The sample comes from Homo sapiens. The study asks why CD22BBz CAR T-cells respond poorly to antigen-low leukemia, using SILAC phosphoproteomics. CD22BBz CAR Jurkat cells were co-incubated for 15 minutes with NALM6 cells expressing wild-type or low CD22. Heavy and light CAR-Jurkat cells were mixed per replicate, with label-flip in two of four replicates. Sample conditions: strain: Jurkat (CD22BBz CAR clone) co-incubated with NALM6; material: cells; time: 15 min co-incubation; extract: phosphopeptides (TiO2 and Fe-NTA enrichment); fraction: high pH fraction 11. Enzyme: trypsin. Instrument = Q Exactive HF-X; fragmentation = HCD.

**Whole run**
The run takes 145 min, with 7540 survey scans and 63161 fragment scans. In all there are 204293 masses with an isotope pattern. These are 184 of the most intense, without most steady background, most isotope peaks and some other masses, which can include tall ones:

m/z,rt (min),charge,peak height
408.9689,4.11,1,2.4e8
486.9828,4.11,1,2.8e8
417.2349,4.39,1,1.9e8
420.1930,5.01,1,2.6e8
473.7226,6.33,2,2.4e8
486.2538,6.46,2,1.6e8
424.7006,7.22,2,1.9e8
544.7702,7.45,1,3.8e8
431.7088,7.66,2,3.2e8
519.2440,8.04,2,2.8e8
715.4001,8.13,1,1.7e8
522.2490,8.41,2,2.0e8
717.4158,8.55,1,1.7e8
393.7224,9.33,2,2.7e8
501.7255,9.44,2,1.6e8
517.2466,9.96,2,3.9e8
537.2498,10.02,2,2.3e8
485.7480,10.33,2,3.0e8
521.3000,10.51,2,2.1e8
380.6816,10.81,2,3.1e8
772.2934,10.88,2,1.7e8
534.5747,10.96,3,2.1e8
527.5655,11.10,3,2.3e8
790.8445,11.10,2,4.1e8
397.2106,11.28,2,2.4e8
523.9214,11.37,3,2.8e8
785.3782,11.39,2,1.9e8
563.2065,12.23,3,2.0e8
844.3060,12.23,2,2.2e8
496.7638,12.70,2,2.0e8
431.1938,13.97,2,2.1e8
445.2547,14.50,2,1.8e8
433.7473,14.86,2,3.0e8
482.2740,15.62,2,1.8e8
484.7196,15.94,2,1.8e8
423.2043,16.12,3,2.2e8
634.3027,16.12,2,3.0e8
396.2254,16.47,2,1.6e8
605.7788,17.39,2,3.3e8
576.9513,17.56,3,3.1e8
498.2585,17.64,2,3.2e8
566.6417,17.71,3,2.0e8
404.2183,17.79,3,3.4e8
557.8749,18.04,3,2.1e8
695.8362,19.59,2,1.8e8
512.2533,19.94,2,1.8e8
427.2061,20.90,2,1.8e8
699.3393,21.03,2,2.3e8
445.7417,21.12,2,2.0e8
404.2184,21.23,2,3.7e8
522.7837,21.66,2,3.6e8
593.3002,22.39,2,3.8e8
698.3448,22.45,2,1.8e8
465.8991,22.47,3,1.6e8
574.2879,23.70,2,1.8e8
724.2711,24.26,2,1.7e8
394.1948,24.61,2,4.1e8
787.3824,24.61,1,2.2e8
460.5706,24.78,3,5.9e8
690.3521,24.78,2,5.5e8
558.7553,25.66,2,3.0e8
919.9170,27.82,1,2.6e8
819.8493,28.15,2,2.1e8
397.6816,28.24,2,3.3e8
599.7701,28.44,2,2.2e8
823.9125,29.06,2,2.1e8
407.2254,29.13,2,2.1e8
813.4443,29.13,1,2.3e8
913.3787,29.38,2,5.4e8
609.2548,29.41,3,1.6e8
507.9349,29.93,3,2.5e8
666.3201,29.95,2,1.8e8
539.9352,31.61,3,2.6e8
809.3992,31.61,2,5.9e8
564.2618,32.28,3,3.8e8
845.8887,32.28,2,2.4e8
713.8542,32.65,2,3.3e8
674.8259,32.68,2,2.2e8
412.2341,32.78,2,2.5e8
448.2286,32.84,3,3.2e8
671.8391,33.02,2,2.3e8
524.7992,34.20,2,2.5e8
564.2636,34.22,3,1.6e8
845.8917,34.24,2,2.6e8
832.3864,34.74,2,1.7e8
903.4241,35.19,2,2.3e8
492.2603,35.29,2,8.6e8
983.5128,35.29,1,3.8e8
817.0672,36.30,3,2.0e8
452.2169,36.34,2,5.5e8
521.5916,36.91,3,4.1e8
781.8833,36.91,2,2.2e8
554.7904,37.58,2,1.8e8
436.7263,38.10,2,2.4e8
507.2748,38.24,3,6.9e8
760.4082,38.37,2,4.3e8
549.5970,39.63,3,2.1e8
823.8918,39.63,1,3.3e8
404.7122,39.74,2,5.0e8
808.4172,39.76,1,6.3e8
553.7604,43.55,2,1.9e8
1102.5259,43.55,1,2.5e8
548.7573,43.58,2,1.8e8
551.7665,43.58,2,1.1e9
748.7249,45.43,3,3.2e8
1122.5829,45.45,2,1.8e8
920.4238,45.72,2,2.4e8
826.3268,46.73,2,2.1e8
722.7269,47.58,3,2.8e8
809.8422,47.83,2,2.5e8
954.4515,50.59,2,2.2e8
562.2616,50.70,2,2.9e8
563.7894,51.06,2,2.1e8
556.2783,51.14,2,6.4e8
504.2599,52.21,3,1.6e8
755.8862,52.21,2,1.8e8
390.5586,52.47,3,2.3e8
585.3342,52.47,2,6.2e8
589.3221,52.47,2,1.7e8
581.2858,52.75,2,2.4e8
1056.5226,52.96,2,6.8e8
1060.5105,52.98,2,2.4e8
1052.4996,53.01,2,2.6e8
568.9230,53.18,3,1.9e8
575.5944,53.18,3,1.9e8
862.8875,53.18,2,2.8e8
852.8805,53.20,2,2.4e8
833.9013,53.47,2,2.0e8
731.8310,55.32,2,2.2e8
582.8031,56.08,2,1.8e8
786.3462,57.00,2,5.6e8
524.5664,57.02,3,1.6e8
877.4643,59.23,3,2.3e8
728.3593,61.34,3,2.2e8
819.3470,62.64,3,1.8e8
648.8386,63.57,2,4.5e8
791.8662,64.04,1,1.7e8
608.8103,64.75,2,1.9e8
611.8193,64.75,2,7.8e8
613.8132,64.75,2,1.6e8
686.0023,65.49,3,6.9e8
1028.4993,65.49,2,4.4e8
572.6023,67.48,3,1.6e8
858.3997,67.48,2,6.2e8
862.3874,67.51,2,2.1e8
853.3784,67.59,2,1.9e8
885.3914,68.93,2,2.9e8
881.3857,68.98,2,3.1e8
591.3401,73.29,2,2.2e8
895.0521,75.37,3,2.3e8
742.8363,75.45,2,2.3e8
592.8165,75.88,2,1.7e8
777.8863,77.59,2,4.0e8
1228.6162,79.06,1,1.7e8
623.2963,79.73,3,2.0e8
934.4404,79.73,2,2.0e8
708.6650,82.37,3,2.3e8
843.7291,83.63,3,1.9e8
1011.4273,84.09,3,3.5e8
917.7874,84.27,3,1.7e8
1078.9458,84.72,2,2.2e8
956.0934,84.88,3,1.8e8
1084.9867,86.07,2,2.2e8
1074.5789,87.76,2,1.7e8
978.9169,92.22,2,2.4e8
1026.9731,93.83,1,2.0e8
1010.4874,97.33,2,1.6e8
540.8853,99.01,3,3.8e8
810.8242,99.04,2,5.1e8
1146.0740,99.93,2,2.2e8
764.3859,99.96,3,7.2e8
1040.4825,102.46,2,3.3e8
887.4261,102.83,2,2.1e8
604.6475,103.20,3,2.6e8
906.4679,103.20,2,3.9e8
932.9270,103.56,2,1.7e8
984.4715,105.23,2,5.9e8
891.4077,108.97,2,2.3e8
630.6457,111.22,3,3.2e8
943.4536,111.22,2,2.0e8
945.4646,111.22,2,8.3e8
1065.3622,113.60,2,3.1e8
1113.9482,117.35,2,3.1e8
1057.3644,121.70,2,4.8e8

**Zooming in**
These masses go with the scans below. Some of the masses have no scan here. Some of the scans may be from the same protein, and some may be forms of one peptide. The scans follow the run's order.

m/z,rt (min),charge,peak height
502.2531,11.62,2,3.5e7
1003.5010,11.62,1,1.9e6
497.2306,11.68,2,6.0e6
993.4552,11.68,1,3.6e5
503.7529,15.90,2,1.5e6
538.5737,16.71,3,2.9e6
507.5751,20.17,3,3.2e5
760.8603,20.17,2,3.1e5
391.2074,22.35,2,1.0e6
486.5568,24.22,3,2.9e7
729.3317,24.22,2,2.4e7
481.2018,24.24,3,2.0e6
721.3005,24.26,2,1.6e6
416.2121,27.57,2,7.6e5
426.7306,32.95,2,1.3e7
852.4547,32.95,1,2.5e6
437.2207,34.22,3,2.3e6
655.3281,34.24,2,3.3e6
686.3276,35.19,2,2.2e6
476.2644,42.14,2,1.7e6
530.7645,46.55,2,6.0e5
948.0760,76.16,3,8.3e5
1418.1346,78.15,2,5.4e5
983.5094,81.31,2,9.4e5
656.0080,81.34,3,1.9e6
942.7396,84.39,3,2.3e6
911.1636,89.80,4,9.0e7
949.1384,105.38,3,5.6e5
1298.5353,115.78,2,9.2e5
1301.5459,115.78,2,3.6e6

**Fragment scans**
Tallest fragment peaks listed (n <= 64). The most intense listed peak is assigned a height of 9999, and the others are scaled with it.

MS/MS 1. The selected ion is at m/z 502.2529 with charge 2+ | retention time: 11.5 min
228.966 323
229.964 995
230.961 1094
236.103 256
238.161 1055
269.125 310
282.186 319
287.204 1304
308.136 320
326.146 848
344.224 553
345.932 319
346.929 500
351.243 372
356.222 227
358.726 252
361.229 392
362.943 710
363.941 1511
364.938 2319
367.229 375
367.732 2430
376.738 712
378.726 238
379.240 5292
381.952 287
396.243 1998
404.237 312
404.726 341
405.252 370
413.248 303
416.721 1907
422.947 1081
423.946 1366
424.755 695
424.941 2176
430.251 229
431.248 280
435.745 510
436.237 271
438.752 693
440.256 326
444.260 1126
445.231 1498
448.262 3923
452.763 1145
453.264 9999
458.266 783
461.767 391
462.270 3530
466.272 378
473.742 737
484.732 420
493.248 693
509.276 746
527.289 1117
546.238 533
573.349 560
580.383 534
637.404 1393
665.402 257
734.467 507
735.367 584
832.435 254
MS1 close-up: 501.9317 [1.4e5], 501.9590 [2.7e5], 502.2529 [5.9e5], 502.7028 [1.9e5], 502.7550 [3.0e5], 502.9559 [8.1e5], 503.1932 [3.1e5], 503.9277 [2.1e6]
Annotated peaks:
m/z 269.125: b4
m/z 282.186: y2
m/z 287.204: internal PGK(+4)
m/z 308.136: b5-18
m/z 326.146: b5
m/z 344.224: internal GPGK(+4)
m/z 361.229: y3-18
m/z 367.732: y7-98^2+
m/z 379.240: y3
m/z 396.243: y8-98^2+
m/z 416.721: y7^2+
m/z 424.755: y9-98^2+
m/z 440.256: b6-18
m/z 445.231: y8^2+
m/z 448.262: y4-98
m/z 453.264: precursor-98^2+
m/z 458.266: b6
m/z 473.742: y9^2+
m/z 493.248: precursor-18^2+
m/z 527.289: b7-98
m/z 546.238: y4
m/z 580.383: y5-98
m/z 637.404: y6-98
m/z 832.435: y7
Candidate: GGGPGK(+4)S(ph)PTR(+6)
Reliability: very high, 99%
Source protein: Mitotic-spindle organizing protein 2B (MZT2B, Q6NZ67)

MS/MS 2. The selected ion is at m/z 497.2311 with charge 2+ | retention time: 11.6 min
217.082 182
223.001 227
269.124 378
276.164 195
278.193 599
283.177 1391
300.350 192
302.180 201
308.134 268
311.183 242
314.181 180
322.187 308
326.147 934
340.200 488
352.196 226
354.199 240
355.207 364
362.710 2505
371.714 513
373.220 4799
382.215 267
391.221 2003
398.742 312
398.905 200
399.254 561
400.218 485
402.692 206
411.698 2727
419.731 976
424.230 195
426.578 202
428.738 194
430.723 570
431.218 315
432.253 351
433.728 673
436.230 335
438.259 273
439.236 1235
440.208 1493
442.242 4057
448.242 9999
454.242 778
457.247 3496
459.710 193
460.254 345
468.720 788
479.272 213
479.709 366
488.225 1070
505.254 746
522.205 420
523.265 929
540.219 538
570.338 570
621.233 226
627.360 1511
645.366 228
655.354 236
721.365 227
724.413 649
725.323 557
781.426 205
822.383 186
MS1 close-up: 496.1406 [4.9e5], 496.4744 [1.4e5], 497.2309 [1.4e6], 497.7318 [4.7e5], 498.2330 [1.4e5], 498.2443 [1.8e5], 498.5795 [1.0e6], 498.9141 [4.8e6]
Compared with scan 1, the neutral mass is about 10.04 Da lighter. Recurring here: that scan's b4 and b5. Moved by the same mass, divided by the ion's charge: scan 1's y7 to 822.383, y7^2+ to 411.698, y8^2+ to 440.208, y9^2+ to 468.720.
Annotated peaks:
m/z 269.124: b4
m/z 276.164: y2
m/z 283.177: internal PGK
m/z 308.134: b5-18
m/z 314.181: y6-98^2+
m/z 326.147: b5
m/z 340.200: internal GPGK
m/z 355.207: y3-18
m/z 362.710: y7-98^2+
m/z 373.220: y3
m/z 391.221: y8-98^2+
m/z 402.692: y7-18^2+
m/z 411.698: y7^2+
m/z 419.731: y9-98^2+
m/z 436.230: b6-18
m/z 440.208: y8^2+
m/z 442.242: y4-98
m/z 448.242: precursor-98^2+
m/z 454.242: b6
m/z 459.710: y9-18^2+
m/z 468.720: y9^2+
m/z 488.225: precursor-18^2+
m/z 522.205: y4-18
m/z 523.265: b7-98
m/z 540.219: y4
m/z 570.338: y5-98
m/z 621.233: b7
m/z 627.360: y6-98
m/z 721.365: b9-98
m/z 724.413: y7-98
m/z 781.426: y8-98
m/z 822.383: y7
Candidate: GGGPGKS(ph)PTR
Reliability: very high, 99%
Source protein: Mitotic-spindle organizing protein 2B (MZT2B, Q6NZ67)

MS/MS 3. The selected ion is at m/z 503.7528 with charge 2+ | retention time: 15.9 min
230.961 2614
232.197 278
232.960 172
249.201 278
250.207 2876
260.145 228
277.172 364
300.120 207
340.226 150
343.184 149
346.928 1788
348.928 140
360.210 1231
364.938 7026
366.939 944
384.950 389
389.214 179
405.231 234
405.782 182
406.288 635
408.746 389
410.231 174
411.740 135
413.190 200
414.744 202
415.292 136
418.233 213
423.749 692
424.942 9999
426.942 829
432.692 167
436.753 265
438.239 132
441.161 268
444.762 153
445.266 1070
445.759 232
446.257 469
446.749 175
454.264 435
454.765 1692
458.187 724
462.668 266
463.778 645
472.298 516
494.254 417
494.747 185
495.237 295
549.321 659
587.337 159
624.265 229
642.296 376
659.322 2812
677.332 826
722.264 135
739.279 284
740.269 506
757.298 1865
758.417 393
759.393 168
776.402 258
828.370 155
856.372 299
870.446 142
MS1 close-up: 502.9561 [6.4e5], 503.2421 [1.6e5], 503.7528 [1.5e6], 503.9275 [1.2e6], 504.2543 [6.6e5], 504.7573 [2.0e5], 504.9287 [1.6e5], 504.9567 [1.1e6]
Annotated peaks:
m/z 232.197: y2-18
m/z 250.207: y2
m/z 260.145: b2-17
m/z 277.172: b2
m/z 300.120: internal PSD
m/z 360.210: b3-98
m/z 441.161: b3-17
m/z 454.765: precursor-98^2+
m/z 458.187: b3
m/z 494.747: precursor-18^2+
m/z 495.237: precursor-17^2+
m/z 549.321: y5
m/z 624.265: b5-18
m/z 659.322: b6-98
m/z 740.269: b6-17
m/z 757.298: b6
m/z 828.370: a7
m/z 856.372: b7
Candidate: NR(+6)T(ph)PSDVK(+4)
Reliability: very high, 98%
Source protein: Acidic leucine-rich nuclear phosphoprotein 32 family member A (ANP32A, P39687) (or a close relative)

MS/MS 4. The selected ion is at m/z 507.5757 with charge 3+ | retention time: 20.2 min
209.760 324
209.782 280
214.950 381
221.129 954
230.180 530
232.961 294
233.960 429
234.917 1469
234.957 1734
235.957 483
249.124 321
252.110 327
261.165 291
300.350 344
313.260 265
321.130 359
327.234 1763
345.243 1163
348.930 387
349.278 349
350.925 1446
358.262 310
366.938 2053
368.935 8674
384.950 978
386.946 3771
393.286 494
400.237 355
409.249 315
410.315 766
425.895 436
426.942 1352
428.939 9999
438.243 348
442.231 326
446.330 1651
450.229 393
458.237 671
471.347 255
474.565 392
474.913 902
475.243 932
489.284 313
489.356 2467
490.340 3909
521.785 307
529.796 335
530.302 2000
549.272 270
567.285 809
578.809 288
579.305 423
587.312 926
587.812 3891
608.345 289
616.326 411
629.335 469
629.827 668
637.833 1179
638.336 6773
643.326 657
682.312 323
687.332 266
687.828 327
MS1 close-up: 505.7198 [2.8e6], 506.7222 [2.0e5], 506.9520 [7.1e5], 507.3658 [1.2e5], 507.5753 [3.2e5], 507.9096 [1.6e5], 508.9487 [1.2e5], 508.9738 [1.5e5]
Annotated peaks:
m/z 221.129: a2
m/z 249.124: b2
m/z 438.243: y3
m/z 474.913: precursor-98^3+
m/z 475.243: precursor-98^3+ 13C
m/z 530.302: y8-98^2+
m/z 549.272: y4-18
m/z 567.285: y4
m/z 587.812: y9-98^2+
m/z 638.336: y10-98^2+
m/z 682.312: y5
m/z 687.332: y10^2+
m/z 687.828: y10^2+ 13C
Candidate: FTDT(ph)R(+6)K(+4)DEQER(+6)
Reliability: very high, 99%
Source protein: Elongation factor 2 (EEF2, P13639)

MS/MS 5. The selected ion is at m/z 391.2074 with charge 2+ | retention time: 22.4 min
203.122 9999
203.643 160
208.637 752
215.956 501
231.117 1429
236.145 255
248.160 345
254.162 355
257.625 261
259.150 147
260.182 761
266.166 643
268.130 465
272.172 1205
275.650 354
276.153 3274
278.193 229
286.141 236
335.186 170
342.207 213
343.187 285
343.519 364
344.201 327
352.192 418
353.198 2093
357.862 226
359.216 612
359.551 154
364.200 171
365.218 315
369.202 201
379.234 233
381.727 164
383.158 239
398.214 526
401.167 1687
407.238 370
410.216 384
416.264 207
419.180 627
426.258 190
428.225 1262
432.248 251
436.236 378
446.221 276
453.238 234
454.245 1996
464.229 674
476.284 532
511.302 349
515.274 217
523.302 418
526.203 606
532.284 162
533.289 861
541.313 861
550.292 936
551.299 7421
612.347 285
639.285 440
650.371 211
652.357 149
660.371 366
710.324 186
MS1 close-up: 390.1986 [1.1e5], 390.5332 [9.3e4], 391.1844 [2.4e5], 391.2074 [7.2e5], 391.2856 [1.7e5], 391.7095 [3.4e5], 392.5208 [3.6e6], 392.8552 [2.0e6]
Annotated peaks:
m/z 203.122: a2
m/z 231.117: b2
m/z 266.166: y2
m/z 268.130: internal PTS-18
m/z 276.153: y5^2+
m/z 286.141: internal PTS
m/z 335.186: y3-18
m/z 353.198: y3
m/z 401.167: internal PTSD
m/z 436.236: y4-18
m/z 454.245: y4
m/z 533.289: y5-18
m/z 551.299: y5
m/z 650.371: y6
Candidate: MVPTSDK(+4)
Reliability: very high, 99%
Source protein: Elongation factor 2 (EEF2, P13639)

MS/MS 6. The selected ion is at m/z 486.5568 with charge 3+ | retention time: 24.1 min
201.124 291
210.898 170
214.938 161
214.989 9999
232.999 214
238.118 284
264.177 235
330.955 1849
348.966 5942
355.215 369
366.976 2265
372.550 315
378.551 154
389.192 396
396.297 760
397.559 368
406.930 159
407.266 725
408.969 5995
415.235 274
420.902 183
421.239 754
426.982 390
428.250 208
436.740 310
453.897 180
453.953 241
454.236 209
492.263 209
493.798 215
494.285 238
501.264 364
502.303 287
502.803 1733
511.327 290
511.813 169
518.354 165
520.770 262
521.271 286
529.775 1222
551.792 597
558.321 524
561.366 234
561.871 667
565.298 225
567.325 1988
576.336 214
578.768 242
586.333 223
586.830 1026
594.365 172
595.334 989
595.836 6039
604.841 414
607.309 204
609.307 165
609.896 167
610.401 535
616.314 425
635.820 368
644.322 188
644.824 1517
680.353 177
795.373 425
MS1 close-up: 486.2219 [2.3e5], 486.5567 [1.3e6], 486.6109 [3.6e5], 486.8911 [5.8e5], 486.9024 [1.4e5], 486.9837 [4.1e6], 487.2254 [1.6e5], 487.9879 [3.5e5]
Annotated peaks:
m/z 396.297: y3-98
m/z 453.897: precursor-98^3+
m/z 454.236: precursor-98^3+ 13C
m/z 501.264: y7-98^2+
m/z 511.327: y4-98
m/z 521.271: b5
m/z 551.792: y8-98^2+
m/z 609.307: y4
m/z 616.314: y9-98^2+
m/z 644.824: y10-98^2+
Candidate: AGETR(+6)FT(ph)DT(ph)R(+6)K(+4)
Reliability: moderate, 80%
Other candidates: AGET(ph)R(+6)FTDT(ph)R(+6)K(+4), very low, 10%
The fragments leave the site open.
Source protein: Elongation factor 2 (EEF2, P13639)

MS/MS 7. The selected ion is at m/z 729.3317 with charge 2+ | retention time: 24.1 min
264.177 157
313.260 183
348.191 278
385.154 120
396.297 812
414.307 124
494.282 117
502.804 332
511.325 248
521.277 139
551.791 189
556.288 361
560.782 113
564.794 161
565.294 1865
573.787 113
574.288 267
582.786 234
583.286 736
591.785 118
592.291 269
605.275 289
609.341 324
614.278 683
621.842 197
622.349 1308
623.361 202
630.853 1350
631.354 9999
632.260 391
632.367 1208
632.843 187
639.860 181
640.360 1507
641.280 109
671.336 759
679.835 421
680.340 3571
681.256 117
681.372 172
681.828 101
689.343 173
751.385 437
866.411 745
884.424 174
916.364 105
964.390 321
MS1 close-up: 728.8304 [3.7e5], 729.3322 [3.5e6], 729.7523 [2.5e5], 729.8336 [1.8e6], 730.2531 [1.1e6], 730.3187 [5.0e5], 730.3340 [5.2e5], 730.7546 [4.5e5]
Annotated peaks:
m/z 313.260: y2
m/z 396.297: y3-98
m/z 494.282: y3
m/z 511.325: y4-98
m/z 521.277: b5
m/z 551.791: y8-98^2+
m/z 591.785: y8-18^2+
m/z 605.275: b10-98^2+
m/z 680.340: precursor-98^2+
m/z 751.385: b7-98
m/z 866.411: b8-98
m/z 964.390: b8
Candidate: AGETR(+6)FT(ph)DT(ph)R(+6)K(+4)
Reliability: high, 90%
Other candidates: AGET(ph)R(+6)FTDT(ph)R(+6)K(+4), very low, 5%
The fragments leave the site open.
Source protein: Elongation factor 2 (EEF2, P13639)

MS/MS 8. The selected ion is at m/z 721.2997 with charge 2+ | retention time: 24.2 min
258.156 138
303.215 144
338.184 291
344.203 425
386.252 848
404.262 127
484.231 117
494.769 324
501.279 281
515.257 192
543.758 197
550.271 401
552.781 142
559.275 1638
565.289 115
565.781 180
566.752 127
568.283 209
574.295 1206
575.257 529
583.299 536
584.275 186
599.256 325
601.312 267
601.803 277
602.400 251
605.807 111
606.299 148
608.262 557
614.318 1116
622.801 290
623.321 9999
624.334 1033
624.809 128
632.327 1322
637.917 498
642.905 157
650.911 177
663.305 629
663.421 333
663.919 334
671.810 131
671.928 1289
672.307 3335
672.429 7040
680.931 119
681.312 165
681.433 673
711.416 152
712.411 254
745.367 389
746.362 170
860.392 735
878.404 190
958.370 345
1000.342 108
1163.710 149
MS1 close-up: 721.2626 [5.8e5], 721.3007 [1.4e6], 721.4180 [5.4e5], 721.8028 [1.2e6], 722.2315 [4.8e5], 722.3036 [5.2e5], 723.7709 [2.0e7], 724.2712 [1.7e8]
Annotated peaks:
m/z 303.215: y2
m/z 386.252: y3-98
m/z 484.231: y3
m/z 501.279: y4-98
m/z 515.257: b5
m/z 543.758: y8-98^2+
m/z 599.256: y4
m/z 672.307: precursor-98^2+
m/z 745.367: b7-98
m/z 860.392: b8-98
m/z 958.370: b8
Candidate: AGETRFT(ph)DT(ph)RK
Reliability: high, 95%
Other candidates: AGET(ph)RFTDT(ph)RK, very low, 5%
The fragments leave the site open.
Source protein: Elongation factor 2 (EEF2, P13639)

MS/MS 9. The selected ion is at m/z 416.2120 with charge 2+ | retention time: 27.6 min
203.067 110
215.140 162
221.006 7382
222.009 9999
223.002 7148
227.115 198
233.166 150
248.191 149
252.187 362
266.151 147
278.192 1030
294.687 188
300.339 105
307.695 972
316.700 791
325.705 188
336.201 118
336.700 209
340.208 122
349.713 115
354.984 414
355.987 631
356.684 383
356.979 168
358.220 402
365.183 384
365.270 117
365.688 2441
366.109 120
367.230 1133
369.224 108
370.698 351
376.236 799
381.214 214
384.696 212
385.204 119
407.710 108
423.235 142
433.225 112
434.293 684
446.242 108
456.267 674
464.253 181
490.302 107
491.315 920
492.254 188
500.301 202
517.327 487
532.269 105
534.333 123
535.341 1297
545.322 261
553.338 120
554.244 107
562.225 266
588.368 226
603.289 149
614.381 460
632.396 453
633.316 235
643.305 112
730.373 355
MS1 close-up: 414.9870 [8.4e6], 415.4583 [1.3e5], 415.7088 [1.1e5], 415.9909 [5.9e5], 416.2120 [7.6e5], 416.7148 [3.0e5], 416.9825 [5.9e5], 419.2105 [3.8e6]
Annotated peaks:
m/z 252.187: y2
m/z 316.700: y6-98^2+
m/z 356.684: y6-18^2+
m/z 365.270: y3
m/z 365.688: y6^2+
m/z 434.293: y4-98
m/z 532.269: y4
m/z 535.341: y5-98
m/z 562.225: b5-18
m/z 632.396: y6-98
m/z 633.316: y5
m/z 730.373: y6
Candidate: TPTS(ph)LTK(+4)
Reliability: high, 95%
Source protein: Metal-response element-binding transcription factor 2 (MTF2, Q9Y483)

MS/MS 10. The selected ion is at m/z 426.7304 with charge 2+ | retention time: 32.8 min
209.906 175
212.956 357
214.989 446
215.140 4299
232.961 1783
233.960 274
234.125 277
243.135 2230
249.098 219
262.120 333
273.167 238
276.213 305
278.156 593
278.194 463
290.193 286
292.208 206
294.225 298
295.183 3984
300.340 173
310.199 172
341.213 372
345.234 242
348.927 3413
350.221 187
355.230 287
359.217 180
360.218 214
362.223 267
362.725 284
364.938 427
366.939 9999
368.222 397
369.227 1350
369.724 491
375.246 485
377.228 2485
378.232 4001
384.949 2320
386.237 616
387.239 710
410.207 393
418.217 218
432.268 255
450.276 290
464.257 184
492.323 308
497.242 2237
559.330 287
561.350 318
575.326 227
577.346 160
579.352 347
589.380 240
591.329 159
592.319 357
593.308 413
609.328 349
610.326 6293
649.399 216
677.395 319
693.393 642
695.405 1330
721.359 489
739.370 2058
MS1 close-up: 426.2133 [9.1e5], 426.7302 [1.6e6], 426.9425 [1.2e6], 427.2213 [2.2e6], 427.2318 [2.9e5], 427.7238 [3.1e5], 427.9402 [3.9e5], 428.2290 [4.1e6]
Annotated peaks:
m/z 215.140: a2
m/z 243.135: b2
m/z 278.156: y2-17
m/z 295.183: y2
m/z 410.207: y3
m/z 418.217: precursor-17^2+
m/z 497.242: y4
m/z 592.319: y5-18
m/z 610.326: y5
m/z 721.359: y6-18
m/z 739.370: y6
Candidate: LELSDNR(+6)
Reliability: very high, 99%
Source protein: Acidic leucine-rich nuclear phosphoprotein 32 family member A (ANP32A, P39687)

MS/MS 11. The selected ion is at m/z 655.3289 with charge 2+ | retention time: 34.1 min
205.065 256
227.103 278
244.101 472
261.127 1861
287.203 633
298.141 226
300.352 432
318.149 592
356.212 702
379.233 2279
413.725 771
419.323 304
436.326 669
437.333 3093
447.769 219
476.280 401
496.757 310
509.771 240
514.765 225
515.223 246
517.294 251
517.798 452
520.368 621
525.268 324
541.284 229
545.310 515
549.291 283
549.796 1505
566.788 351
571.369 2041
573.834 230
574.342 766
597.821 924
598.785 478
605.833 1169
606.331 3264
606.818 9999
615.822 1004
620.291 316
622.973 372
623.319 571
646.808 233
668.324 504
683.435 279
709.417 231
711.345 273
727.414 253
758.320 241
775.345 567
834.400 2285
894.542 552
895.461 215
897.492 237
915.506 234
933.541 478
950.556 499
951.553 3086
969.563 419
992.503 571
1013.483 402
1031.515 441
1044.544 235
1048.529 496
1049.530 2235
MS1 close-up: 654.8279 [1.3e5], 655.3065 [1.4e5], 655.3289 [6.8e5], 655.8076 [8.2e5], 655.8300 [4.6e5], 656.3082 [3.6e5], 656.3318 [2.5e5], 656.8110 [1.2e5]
Annotated peaks:
m/z 261.127: b2
m/z 287.203: internal PGK(+4)
m/z 318.149: b3
m/z 419.323: y4-18
m/z 437.333: y4
m/z 447.769: y8-98^2+
m/z 476.280: y9-98^2+
m/z 496.757: y8^2+
m/z 520.368: y5-98
m/z 525.268: y9^2+
m/z 549.796: y10-98^2+
m/z 566.788: y10-64^2+
m/z 598.785: y10^2+
m/z 646.808: precursor-17^2+
m/z 683.435: y6-98
m/z 775.345: b7-98
m/z 895.461: y7
m/z 951.553: y9-98
m/z 992.503: y8
m/z 1031.515: y9-18
m/z 1049.530: y9
Candidate: IM(ox)GPNYT(ph)PGK(+4)K(+4)
Reliability: very high, 99%
Source protein: Elongation factor 2 (EEF2, P13639)

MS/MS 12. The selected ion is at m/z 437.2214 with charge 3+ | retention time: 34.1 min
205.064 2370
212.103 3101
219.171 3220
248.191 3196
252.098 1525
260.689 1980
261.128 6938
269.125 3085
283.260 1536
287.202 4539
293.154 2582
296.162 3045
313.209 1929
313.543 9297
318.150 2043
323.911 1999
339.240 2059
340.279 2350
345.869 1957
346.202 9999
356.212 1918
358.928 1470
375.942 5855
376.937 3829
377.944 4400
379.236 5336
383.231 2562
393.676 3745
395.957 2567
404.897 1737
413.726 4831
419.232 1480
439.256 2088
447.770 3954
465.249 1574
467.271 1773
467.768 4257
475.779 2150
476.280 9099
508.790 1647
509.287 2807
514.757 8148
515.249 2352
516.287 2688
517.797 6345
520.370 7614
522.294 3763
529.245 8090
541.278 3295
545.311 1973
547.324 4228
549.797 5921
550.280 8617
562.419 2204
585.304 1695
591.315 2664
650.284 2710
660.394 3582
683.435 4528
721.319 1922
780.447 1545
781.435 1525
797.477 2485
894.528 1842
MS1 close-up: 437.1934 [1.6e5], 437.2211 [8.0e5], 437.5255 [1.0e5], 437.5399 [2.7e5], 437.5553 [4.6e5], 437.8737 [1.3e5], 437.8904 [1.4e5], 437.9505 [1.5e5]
Annotated peaks:
m/z 219.171: y4^2+
m/z 260.689: y5-98^2+
m/z 261.128: b2
m/z 269.125: internal GPN
m/z 283.260: y2
m/z 287.202: internal PGK(+4)
m/z 318.150: b3
m/z 340.279: y3
m/z 447.770: y8-98^2+
m/z 465.249: b5-64
m/z 476.280: y9-98^2+
m/z 520.370: y5-98
m/z 529.245: b5
m/z 549.797: y10-98^2+
m/z 683.435: y6-98
m/z 797.477: y7-98
m/z 894.528: y8-98
Candidate: IM(ox)GPNYT(ph)PGK(+4)K(+4)
Reliability: low, 45%
Source protein: Elongation factor 2 (EEF2, P13639), if the peptide is right

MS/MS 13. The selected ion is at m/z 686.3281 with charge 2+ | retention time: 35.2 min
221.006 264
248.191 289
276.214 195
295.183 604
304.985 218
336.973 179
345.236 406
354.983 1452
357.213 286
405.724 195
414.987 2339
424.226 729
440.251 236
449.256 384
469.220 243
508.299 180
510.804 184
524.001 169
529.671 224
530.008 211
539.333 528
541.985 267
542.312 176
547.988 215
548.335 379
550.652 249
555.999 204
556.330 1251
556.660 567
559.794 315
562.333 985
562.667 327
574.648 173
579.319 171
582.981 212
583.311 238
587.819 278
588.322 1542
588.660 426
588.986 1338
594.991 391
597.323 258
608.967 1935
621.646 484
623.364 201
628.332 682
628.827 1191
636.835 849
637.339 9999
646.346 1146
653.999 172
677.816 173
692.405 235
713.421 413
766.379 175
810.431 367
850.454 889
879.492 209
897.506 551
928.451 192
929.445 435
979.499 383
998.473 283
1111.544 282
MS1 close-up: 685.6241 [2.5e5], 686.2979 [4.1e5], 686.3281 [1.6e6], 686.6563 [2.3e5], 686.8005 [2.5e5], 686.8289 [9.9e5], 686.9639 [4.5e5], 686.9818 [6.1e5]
Annotated peaks:
m/z 276.214: b2
m/z 295.183: y2
m/z 345.236: b3-98
m/z 424.226: y3
m/z 508.299: b4-98
m/z 637.339: precursor-98^2+
m/z 677.816: precursor-17^2+
m/z 766.379: y6
m/z 850.454: b7-98
m/z 929.445: y7
m/z 979.499: b8-98
m/z 998.473: y8-98
m/z 1111.544: y9-98
Candidate: R(+6)IS(ph)YVQDENR(+6)
Reliability: high, 90%
Source protein: Inner centromere protein (INCENP, Q9NQS7)

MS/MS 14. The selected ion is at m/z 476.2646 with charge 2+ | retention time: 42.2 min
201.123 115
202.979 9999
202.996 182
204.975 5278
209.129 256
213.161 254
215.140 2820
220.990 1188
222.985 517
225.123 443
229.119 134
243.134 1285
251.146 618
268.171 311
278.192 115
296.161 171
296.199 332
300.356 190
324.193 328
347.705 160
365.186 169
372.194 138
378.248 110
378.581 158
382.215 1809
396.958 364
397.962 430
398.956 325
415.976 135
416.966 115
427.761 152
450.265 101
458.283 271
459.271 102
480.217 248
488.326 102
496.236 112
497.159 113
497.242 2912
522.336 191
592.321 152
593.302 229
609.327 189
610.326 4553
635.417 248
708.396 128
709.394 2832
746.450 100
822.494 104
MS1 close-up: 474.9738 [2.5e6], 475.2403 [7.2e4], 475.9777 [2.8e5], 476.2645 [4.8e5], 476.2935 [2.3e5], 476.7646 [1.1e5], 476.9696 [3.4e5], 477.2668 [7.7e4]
Annotated peaks:
m/z 201.123: internal LD-28
m/z 213.161: internal LV
m/z 215.140: a2
m/z 225.123: b2-18
m/z 229.119: internal LD
m/z 243.134: b2
m/z 251.146: y2-17
m/z 268.171: y2
m/z 324.193: b3-18
m/z 365.186: y3-17
m/z 382.215: y3
m/z 480.217: y4-17
m/z 497.242: y4
m/z 592.321: y5-18
m/z 593.302: y5-17
m/z 610.326: y5
m/z 709.394: y6
Candidate: ELVLDNSR(+6)
Reliability: very high, 99%
Source protein: Acidic leucine-rich nuclear phosphoprotein 32 family member A (ANP32A, P39687)

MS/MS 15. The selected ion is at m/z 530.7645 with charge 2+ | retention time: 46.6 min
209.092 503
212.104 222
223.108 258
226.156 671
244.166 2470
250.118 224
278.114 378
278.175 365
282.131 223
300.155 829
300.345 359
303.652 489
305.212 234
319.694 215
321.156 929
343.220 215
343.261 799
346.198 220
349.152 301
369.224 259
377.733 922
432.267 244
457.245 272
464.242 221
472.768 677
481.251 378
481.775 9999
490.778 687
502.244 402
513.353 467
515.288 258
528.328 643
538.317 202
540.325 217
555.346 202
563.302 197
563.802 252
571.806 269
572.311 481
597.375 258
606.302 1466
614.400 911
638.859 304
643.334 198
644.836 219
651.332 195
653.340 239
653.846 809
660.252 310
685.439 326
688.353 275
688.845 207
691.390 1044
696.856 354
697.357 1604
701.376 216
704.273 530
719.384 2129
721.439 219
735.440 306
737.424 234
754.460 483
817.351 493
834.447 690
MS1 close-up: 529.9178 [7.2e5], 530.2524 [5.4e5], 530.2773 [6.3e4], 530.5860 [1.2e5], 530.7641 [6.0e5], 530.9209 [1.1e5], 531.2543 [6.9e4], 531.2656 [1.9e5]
Annotated peaks:
m/z 209.092: b2
m/z 226.156: y2-18
m/z 244.166: y2
m/z 278.114: b3-98
m/z 303.652: b6-98^2+
m/z 343.220: y6^2+
m/z 349.152: b4-98
m/z 377.733: y7-98^2+
m/z 481.775: precursor-98^2+
m/z 513.353: y4
m/z 597.375: y5-17
m/z 606.302: b6-98
m/z 614.400: y5
m/z 685.439: y6
m/z 704.273: b6
m/z 719.384: b7-98
m/z 754.460: y7-98
m/z 817.351: b7
Candidate: (pyro)-QPS(ph)ATRLPK
Reliability: very high, 99%
Source protein: Mitotic-spindle organizing protein 2B (MZT2B, Q6NZ67) (or a close relative)

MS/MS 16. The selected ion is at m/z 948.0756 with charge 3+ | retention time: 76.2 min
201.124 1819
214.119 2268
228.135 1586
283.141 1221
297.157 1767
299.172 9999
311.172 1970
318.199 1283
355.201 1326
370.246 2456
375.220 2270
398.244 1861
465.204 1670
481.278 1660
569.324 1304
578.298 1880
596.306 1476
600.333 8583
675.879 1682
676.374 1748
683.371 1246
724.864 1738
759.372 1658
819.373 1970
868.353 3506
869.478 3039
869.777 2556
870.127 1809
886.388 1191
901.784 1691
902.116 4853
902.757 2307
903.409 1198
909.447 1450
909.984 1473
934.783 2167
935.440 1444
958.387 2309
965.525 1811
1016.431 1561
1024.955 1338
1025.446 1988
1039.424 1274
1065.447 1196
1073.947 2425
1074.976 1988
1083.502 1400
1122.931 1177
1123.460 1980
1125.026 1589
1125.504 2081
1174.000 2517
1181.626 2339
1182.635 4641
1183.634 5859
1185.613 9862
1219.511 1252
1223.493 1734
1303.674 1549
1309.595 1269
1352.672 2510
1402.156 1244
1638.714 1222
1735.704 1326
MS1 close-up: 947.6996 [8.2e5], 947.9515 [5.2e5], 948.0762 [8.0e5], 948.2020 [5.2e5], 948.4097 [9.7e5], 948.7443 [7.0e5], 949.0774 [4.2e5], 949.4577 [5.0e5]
Annotated peaks:
m/z 283.141: internal PQG
m/z 299.172: b3
m/z 318.199: y2
m/z 370.246: a4
m/z 375.220: y3
m/z 398.244: b4
m/z 481.278: b5-18
m/z 600.333: y5
m/z 683.371: y6-98
m/z 819.373: y14-98^2+
m/z 868.353: y14^2+
m/z 1016.431: y17-98^2+
m/z 1039.424: y8-17
m/z 1073.947: y18-98^2+
m/z 1122.931: y18^2+
m/z 1174.000: y20-98^2+
m/z 1219.511: y9
m/z 1309.595: y11-98
m/z 1735.704: y14
Candidate: ALNVTVDVQS(ph)PAC(cam)TSYQM(ox)T(ph)PQGHR(+6)
Reliability: very high, 98%
Source protein: Inner centromere protein (INCENP, Q9NQS7)

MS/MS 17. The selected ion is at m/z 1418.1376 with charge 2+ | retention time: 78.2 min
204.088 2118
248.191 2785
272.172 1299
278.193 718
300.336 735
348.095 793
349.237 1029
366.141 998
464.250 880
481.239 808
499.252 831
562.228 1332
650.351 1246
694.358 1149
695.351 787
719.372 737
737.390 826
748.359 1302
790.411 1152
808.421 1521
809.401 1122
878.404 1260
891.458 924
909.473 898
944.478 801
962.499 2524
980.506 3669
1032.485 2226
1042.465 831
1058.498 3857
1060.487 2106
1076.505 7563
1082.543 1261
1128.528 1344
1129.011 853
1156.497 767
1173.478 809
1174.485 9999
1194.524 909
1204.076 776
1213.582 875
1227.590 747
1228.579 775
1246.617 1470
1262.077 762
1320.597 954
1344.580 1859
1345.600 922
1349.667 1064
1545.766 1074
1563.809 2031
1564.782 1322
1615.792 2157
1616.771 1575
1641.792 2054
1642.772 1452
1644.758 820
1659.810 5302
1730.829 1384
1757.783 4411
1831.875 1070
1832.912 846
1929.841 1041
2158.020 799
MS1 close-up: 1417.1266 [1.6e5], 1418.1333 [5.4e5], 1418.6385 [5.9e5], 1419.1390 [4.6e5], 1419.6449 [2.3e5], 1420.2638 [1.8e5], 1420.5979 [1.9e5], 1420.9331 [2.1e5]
Annotated peaks:
m/z 248.191: y2
m/z 349.237: y3
m/z 499.252: internal PASATA
m/z 562.228: b5-18
m/z 650.351: b7-98
m/z 694.358: y6
m/z 737.390: b8-98
m/z 808.421: b9-98
m/z 878.404: y8-98
m/z 909.473: b10-98
m/z 980.506: b11-98
m/z 1060.487: b11-18
m/z 1076.505: y10-98
m/z 1128.528: y22^2+
m/z 1174.485: y10
m/z 1246.617: y12-98
m/z 1262.077: y25-98^2+
m/z 1344.580: y12
m/z 1345.600: b14-18
m/z 1563.809: b17-98
m/z 1644.758: b17-17
m/z 1659.810: y16-98
m/z 1730.829: y17-98
m/z 1757.783: y16
m/z 1831.875: y18-98
m/z 1929.841: y18
m/z 2158.020: y22-98
Candidate: TLS(ph)PTPASATAPTSQGIPTS(ph)DEESTPK(+4)
Reliability: low, 45%
Other candidates: TLS(ph)PTPASATAPTSQGIPTSDEES(ph)TPK(+4), very low, 20%; T(ph)LSPTPASATAPTSQGIPTS(ph)DEESTPK(+4), very low, 10%; TLSPT(ph)PASATAPTSQGIPTS(ph)DEESTPK(+4), very low, 5%
The fragments leave the site open.
Source protein: Inner centromere protein (INCENP, Q9NQS7)

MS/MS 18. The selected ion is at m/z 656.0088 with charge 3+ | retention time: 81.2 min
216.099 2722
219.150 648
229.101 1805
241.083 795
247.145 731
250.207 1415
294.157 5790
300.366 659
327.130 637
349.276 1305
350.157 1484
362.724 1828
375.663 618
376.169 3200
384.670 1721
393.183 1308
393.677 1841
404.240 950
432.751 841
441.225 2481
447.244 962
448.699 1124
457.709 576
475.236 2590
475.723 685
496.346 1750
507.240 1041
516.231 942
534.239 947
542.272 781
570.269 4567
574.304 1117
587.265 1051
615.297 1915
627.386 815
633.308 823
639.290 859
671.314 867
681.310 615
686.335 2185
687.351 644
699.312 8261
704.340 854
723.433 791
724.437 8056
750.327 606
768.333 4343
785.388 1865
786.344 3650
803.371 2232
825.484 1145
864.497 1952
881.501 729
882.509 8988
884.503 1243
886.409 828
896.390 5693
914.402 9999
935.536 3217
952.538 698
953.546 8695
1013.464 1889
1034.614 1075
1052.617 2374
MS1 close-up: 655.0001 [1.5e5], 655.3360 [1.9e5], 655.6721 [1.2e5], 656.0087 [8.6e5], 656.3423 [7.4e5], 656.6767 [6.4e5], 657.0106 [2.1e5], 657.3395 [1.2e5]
Annotated peaks:
m/z 216.099: internal SQ
m/z 219.150: internal VF-28
m/z 229.101: internal PM
m/z 247.145: internal VF
m/z 250.207: y2
m/z 294.157: b3
m/z 349.276: y3
m/z 350.157: b6^2+
m/z 362.724: y6^2+
m/z 376.169: internal PMF
m/z 384.670: b7-18^2+
m/z 393.677: b7^2+
m/z 404.240: y7-18^2+
m/z 432.751: y8-18^2+
m/z 441.225: b4
m/z 448.699: b8-18^2+
m/z 457.709: b8^2+
m/z 475.236: internal PMFV
m/z 496.346: y4
m/z 507.240: b9^2+
m/z 534.239: b10-17^2+
m/z 542.272: a5
m/z 570.269: b5
m/z 574.304: internal PMFVV
m/z 627.386: y5
m/z 671.314: a6
m/z 681.310: b6-18
m/z 699.312: b6
m/z 724.437: y6
m/z 768.333: b7-18
m/z 786.344: b7
m/z 825.484: y7
m/z 864.497: y8-18
m/z 882.509: y8
m/z 886.409: a8
m/z 896.390: b8-18
m/z 914.402: b8
m/z 935.536: y9-18
m/z 953.546: y9
m/z 1013.464: b9
m/z 1034.614: y10-18
m/z 1052.617: y10
Candidate: GHVFEESQVAGTPMFVVK(+4)
Reliability: very high, 99%
Source protein: Elongation factor 2 (EEF2, P13639)

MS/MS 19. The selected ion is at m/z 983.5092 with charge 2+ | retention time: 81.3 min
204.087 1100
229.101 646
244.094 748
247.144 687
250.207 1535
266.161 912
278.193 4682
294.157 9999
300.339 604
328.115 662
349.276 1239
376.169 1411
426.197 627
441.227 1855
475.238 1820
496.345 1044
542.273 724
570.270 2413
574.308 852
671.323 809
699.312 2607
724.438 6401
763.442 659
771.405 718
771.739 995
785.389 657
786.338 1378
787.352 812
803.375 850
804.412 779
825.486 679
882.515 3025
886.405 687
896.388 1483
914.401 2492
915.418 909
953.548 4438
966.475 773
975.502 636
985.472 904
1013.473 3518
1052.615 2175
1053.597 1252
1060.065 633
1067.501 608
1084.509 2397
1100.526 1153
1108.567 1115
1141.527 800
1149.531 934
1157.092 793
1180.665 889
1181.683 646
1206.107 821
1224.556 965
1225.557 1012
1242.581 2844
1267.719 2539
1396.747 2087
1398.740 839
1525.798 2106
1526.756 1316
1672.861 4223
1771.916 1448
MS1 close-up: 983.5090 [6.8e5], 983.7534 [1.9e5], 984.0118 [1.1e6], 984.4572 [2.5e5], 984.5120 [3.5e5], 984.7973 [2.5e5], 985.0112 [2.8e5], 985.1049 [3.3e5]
Same neutral mass as scan 18, in a different charge state and at about the same time. The peaks in common include that scan's y2, y3, y4, y6, y7, y8, y9 and y10.
Annotated peaks:
m/z 229.101: internal PM
m/z 247.144: internal VF
m/z 250.207: y2
m/z 266.161: a3
m/z 294.157: b3
m/z 349.276: y3
m/z 376.169: internal PMF
m/z 441.227: b4
m/z 475.238: internal PMFV
m/z 496.345: y4
m/z 542.273: a5
m/z 570.270: b5
m/z 574.308: internal PMFVV
m/z 699.312: b6
m/z 724.438: y6
m/z 786.338: b7
m/z 825.486: y7
m/z 882.515: y8
m/z 886.405: a8
m/z 896.388: b8-18
m/z 914.401: b8
m/z 953.548: y9
m/z 985.472: a9
m/z 1013.473: b9
m/z 1052.615: y10
m/z 1084.509: b10
m/z 1141.527: b11
m/z 1180.665: y11
m/z 1224.556: b12-18
m/z 1225.557: b12-17
m/z 1242.581: b12
m/z 1267.719: y12
m/z 1396.747: y13
m/z 1525.798: y14
m/z 1672.861: y15
m/z 1771.916: y16
Candidate: GHVFEESQVAGTPMFVVK(+4)
Reliability: very high, 99%
Source protein: Elongation factor 2 (EEF2, P13639)

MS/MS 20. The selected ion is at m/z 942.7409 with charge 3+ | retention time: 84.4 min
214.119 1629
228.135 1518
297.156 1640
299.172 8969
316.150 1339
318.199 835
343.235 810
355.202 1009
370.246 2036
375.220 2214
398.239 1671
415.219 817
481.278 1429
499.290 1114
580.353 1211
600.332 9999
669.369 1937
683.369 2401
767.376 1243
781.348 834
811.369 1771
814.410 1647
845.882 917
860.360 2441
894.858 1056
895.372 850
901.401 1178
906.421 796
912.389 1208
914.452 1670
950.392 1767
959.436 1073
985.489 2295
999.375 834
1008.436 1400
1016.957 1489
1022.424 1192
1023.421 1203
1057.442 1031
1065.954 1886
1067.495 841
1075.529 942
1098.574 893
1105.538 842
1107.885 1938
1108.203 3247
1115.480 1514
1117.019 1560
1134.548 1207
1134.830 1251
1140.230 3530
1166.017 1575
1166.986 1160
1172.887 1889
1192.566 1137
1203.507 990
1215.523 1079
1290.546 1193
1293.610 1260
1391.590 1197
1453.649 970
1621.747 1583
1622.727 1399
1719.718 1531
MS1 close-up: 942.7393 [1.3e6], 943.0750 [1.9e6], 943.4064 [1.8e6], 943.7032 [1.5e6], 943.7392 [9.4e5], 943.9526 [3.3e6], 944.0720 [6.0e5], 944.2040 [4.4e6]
Compared with scan 16, this peptide measures about 16.00 Da lighter. The peaks in common include that scan's b3, b4, y2, y3 and y5. Moved by the same mass, divided by the ion's charge: scan 16's y9 to 1203.507, y14 to 1719.718, y14^2+ to 860.360.
Annotated peaks:
m/z 214.119: internal NV
m/z 228.135: internal LN
m/z 299.172: b3
m/z 316.150: internal TVD
m/z 318.199: y2
m/z 370.246: a4
m/z 375.220: y3
m/z 398.239: b4
m/z 415.219: internal VTVD
m/z 481.278: b5-18
m/z 499.290: b5
m/z 600.332: y5
m/z 683.369: y6-98
m/z 781.348: y6
m/z 811.369: y14-98^2+
m/z 814.410: y7-98
m/z 860.360: y14^2+
m/z 912.389: y7
m/z 999.375: y16-17^2+
m/z 1008.436: y17-98^2+
m/z 1023.421: y8-17
m/z 1065.954: y18-98^2+
m/z 1105.538: y9-98
m/z 1115.480: y19-98^2+
m/z 1166.017: y20-98^2+
m/z 1192.566: y10-98
m/z 1203.507: y9
m/z 1290.546: y10
m/z 1293.610: y11-98
m/z 1391.590: y11
m/z 1453.649: y12-98
m/z 1621.747: y14-98
m/z 1719.718: y14
Candidate: ALNVTVDVQS(ph)PAC(cam)TSYQMT(ph)PQGHR(+6)
Reliability: very high, 99%
Source protein: Inner centromere protein (INCENP, Q9NQS7)

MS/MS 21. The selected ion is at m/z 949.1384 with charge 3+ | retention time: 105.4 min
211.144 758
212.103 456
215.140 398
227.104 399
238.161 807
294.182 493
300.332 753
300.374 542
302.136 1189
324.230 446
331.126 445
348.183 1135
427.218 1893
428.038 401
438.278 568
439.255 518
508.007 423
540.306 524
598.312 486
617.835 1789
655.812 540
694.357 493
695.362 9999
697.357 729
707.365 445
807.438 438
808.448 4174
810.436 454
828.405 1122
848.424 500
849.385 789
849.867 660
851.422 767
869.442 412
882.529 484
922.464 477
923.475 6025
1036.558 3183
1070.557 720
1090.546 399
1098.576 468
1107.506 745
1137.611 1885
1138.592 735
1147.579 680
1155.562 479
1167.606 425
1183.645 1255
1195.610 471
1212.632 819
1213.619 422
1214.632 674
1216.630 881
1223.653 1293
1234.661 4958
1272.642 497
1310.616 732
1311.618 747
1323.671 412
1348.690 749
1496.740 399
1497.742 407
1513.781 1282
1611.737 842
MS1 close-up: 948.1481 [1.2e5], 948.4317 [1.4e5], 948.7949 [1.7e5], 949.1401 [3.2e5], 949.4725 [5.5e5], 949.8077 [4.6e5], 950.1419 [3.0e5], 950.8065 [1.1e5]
Annotated peaks:
m/z 211.144: internal PL
m/z 212.103: internal NP
m/z 215.140: internal TL
m/z 227.104: internal EP
m/z 238.161: y2
m/z 302.136: b3
m/z 324.230: internal PLL
m/z 331.126: internal SEN
m/z 348.183: y6^2+
m/z 427.218: internal PTLD
m/z 438.278: y4
m/z 439.255: internal PLLD
m/z 540.306: internal PTLDL
m/z 598.312: y5
m/z 617.835: y11^2+
m/z 695.362: y6
m/z 808.448: y7
m/z 923.475: y8
m/z 1036.558: y9
m/z 1137.611: y10
m/z 1183.645: b11-98
m/z 1223.653: y22-98^2+
m/z 1234.661: y11
m/z 1272.642: y22^2+
m/z 1348.690: y12
m/z 1513.781: b14-98
m/z 1611.737: b14
Candidate: TAEPLLDK(+4)ES(ph)ISENPTLDLPC(cam)SIGR(+6)
Reliability: moderate, 75%
Other candidates: TAEPLLDK(+4)ESIS(ph)ENPTLDLPC(cam)SIGR(+6), very low, 25%
The fragments leave the site open.
Source protein: Metal-response element-binding transcription factor 2 (MTF2, Q9Y483)

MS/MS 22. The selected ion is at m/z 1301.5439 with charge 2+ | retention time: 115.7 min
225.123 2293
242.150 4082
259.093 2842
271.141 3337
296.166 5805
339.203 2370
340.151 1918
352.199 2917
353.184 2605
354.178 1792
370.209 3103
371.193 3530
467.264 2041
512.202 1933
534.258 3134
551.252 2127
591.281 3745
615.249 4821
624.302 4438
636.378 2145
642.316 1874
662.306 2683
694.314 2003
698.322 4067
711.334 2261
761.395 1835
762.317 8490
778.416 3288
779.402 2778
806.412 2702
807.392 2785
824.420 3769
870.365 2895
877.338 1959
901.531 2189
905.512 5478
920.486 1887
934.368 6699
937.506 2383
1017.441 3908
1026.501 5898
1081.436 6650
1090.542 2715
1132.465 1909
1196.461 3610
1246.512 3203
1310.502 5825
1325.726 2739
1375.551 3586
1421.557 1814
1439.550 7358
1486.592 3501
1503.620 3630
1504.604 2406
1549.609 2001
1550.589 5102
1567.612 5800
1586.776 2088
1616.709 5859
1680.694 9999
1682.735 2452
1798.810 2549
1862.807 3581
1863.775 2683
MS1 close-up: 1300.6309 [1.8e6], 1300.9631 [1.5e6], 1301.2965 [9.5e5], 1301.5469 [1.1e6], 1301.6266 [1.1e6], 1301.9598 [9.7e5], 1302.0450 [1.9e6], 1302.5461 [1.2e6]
Annotated peaks:
m/z 242.150: internal LQ
m/z 259.093: b2
m/z 271.141: internal VGN
m/z 296.166: y2
m/z 340.151: b3-18
m/z 353.184: internal LQE-18
m/z 371.193: internal LQE
m/z 512.202: b5-17
m/z 551.252: y5-64
m/z 615.249: y5
m/z 624.302: b6-18
m/z 642.316: b6
m/z 698.322: y6-64
m/z 711.334: b7-98
m/z 762.317: y6
m/z 824.420: b8-98
m/z 870.365: y8-64
m/z 877.338: y7
m/z 934.368: y8
m/z 937.506: b9-98
m/z 1017.441: y9-64
m/z 1081.436: y9
m/z 1132.465: y10-64
m/z 1196.461: y10
m/z 1246.512: y11-64
m/z 1310.502: y11
m/z 1375.551: y12-64
m/z 1421.557: y12-18
m/z 1439.550: y12
m/z 1503.620: b13-18
m/z 1504.604: b13-17
m/z 1549.609: y13-18
m/z 1550.589: y13-17
m/z 1567.612: y13
m/z 1680.694: y14
m/z 1862.807: y16-98
Candidate: EEVGNIS(ph)ILQENDFGDFGM(ox)DDR(+6)
Reliability: very high, 99%
Source protein: Double-strand-break repair protein rad21 homolog (RAD21, O60216)

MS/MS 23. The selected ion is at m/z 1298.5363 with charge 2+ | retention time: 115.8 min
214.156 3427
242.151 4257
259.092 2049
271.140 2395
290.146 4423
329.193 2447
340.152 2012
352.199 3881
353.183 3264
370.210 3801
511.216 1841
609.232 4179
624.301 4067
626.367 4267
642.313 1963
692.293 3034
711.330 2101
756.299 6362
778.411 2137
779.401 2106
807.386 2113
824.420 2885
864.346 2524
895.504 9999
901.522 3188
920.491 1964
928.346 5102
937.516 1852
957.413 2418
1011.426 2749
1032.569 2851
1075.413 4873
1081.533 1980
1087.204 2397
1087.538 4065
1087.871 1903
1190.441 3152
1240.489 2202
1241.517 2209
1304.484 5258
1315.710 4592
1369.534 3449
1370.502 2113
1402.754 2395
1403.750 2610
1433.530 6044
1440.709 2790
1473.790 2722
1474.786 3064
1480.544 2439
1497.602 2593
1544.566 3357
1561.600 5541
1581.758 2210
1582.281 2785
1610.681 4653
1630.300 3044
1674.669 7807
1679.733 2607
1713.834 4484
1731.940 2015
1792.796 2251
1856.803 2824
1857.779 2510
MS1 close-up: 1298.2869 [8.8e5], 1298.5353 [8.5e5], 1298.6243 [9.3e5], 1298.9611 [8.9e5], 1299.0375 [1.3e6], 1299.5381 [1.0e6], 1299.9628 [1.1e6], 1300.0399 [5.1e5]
Against scan 22, the neutral mass is about 6.02 Da lighter. The peaks in common include scan 22's b2 and b6. Shifted by that mass: that scan's y2 to 290.146, y5 to 609.232, y6 to 756.299, y8 to 928.346, y9 to 1075.413.
Annotated peaks:
m/z 259.092: b2
m/z 271.140: internal VGN
m/z 290.146: y2
m/z 340.152: b3-18
m/z 511.216: b5-18
m/z 609.232: y5
m/z 624.301: b6-18
m/z 642.313: b6
m/z 711.330: b7-98
m/z 756.299: y6
m/z 824.420: b8-98
m/z 864.346: y8-64
m/z 928.346: y8
m/z 1075.413: y9
m/z 1190.441: y10
m/z 1240.489: y11-64
m/z 1304.484: y11
m/z 1369.534: y12-64
m/z 1433.530: y12
m/z 1544.566: y13-17
m/z 1561.600: y13
m/z 1610.681: y14-64
m/z 1674.669: y14
Candidate: EEVGNIS(ph)ILQENDFGDFGM(ox)DDR
Reliability: very high, 99%
Source protein: Double-strand-break repair protein rad21 homolog (RAD21, O60216)

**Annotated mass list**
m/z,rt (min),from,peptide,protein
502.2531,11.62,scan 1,GGGPGK(+4)S(ph)PTR(+6),MZT2B
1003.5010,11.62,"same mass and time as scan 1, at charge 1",GGGPGK(+4)S(ph)PTR(+6),MZT2B
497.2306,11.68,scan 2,GGGPGKS(ph)PTR,MZT2B
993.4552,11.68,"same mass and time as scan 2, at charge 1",GGGPGKS(ph)PTR,MZT2B
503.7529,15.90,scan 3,NR(+6)T(ph)PSDVK(+4),ANP32A (or a close relative)
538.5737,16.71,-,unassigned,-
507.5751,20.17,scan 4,FTDT(ph)R(+6)K(+4)DEQER(+6),EEF2
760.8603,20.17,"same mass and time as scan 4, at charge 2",FTDT(ph)R(+6)K(+4)DEQER(+6),EEF2
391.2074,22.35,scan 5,MVPTSDK(+4),EEF2
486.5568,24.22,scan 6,AGETR(+6)FT(ph)DT(ph)R(+6)K(+4) (site uncertain),EEF2
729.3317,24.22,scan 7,AGETR(+6)FT(ph)DT(ph)R(+6)K(+4) (site uncertain),EEF2
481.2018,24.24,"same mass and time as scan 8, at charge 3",AGETRFT(ph)DT(ph)RK (site uncertain),EEF2
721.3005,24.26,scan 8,AGETRFT(ph)DT(ph)RK (site uncertain),EEF2
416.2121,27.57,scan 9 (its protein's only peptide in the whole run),TPTS(ph)LTK(+4),MTF2 (rests on one peptide)
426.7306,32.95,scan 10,LELSDNR(+6),ANP32A
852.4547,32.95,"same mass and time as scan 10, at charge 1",LELSDNR(+6),ANP32A
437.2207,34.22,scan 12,IM(ox)GPNYT(ph)PGK(+4)K(+4) (only a guess),"EEF2, if the peptide is right"
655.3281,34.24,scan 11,IM(ox)GPNYT(ph)PGK(+4)K(+4),EEF2
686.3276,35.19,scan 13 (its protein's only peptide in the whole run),R(+6)IS(ph)YVQDENR(+6),INCENP (rests on one peptide)
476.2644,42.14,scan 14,ELVLDNSR(+6),ANP32A
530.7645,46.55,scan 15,(pyro)-QPS(ph)ATRLPK,MZT2B (or a close relative)
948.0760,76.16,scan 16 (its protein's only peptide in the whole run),ALNVTVDVQS(ph)PAC(cam)TSYQM(ox)T(ph)PQGHR(+6),INCENP (rests on one peptide)
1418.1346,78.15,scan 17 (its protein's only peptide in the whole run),TLS(ph)PTPASATAPTSQGIPTS(ph)DEESTPK(+4) (site uncertain),INCENP (rests on one peptide)
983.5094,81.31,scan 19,GHVFEESQVAGTPMFVVK(+4),EEF2
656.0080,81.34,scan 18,GHVFEESQVAGTPMFVVK(+4),EEF2
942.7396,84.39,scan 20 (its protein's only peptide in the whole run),ALNVTVDVQS(ph)PAC(cam)TSYQMT(ph)PQGHR(+6),INCENP (rests on one peptide)
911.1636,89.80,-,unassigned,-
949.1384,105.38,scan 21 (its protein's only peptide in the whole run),TAEPLLDK(+4)ES(ph)ISENPTLDLPC(cam)SIGR(+6) (site uncertain),MTF2 (rests on one peptide)
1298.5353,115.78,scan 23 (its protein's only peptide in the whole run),EEVGNIS(ph)ILQENDFGDFGM(ox)DDR,RAD21 (rests on one peptide)
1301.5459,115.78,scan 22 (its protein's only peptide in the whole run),EEVGNIS(ph)ILQENDFGDFGM(ox)DDR(+6),RAD21 (rests on one peptide)

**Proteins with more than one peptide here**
- Scans 1, 2 and 15: 2 peptides of Mitotic-spindle organizing protein 2B (MZT2B, Q6NZ67). These scans cover residues 137-155 of its 158 residues. 1 of the peptides could also come from a close relative.
- Scans 3, 10 and 14: 3 peptides of Acidic leucine-rich nuclear phosphoprotein 32 family member A (ANP32A, P39687). These scans cover residues 13-28 and 69-75 of its 249 residues. 1 of the peptides could also come from a close relative.
- Scans 4, 5, 6, 7, 8, 11, 18 and 19: 5 peptides of Elongation factor 2 (EEF2, P13639). These scans cover residues 51-66, 401-407, 429-439 and 768-785 of its 858 residues. Scan 12 may belong here too.
- Scans 9 and 21: 2 peptides of Metal-response element-binding transcription factor 2 (MTF2, Q9Y483). These scans cover residues 24-30 and 417-441 of its 593 residues.
- Scans 13, 16, 17 and 20: 3 peptides of Inner centromere protein (INCENP, Q9NQS7). These scans cover residues 70-79, 195-221 and 789-812 of its 918 residues.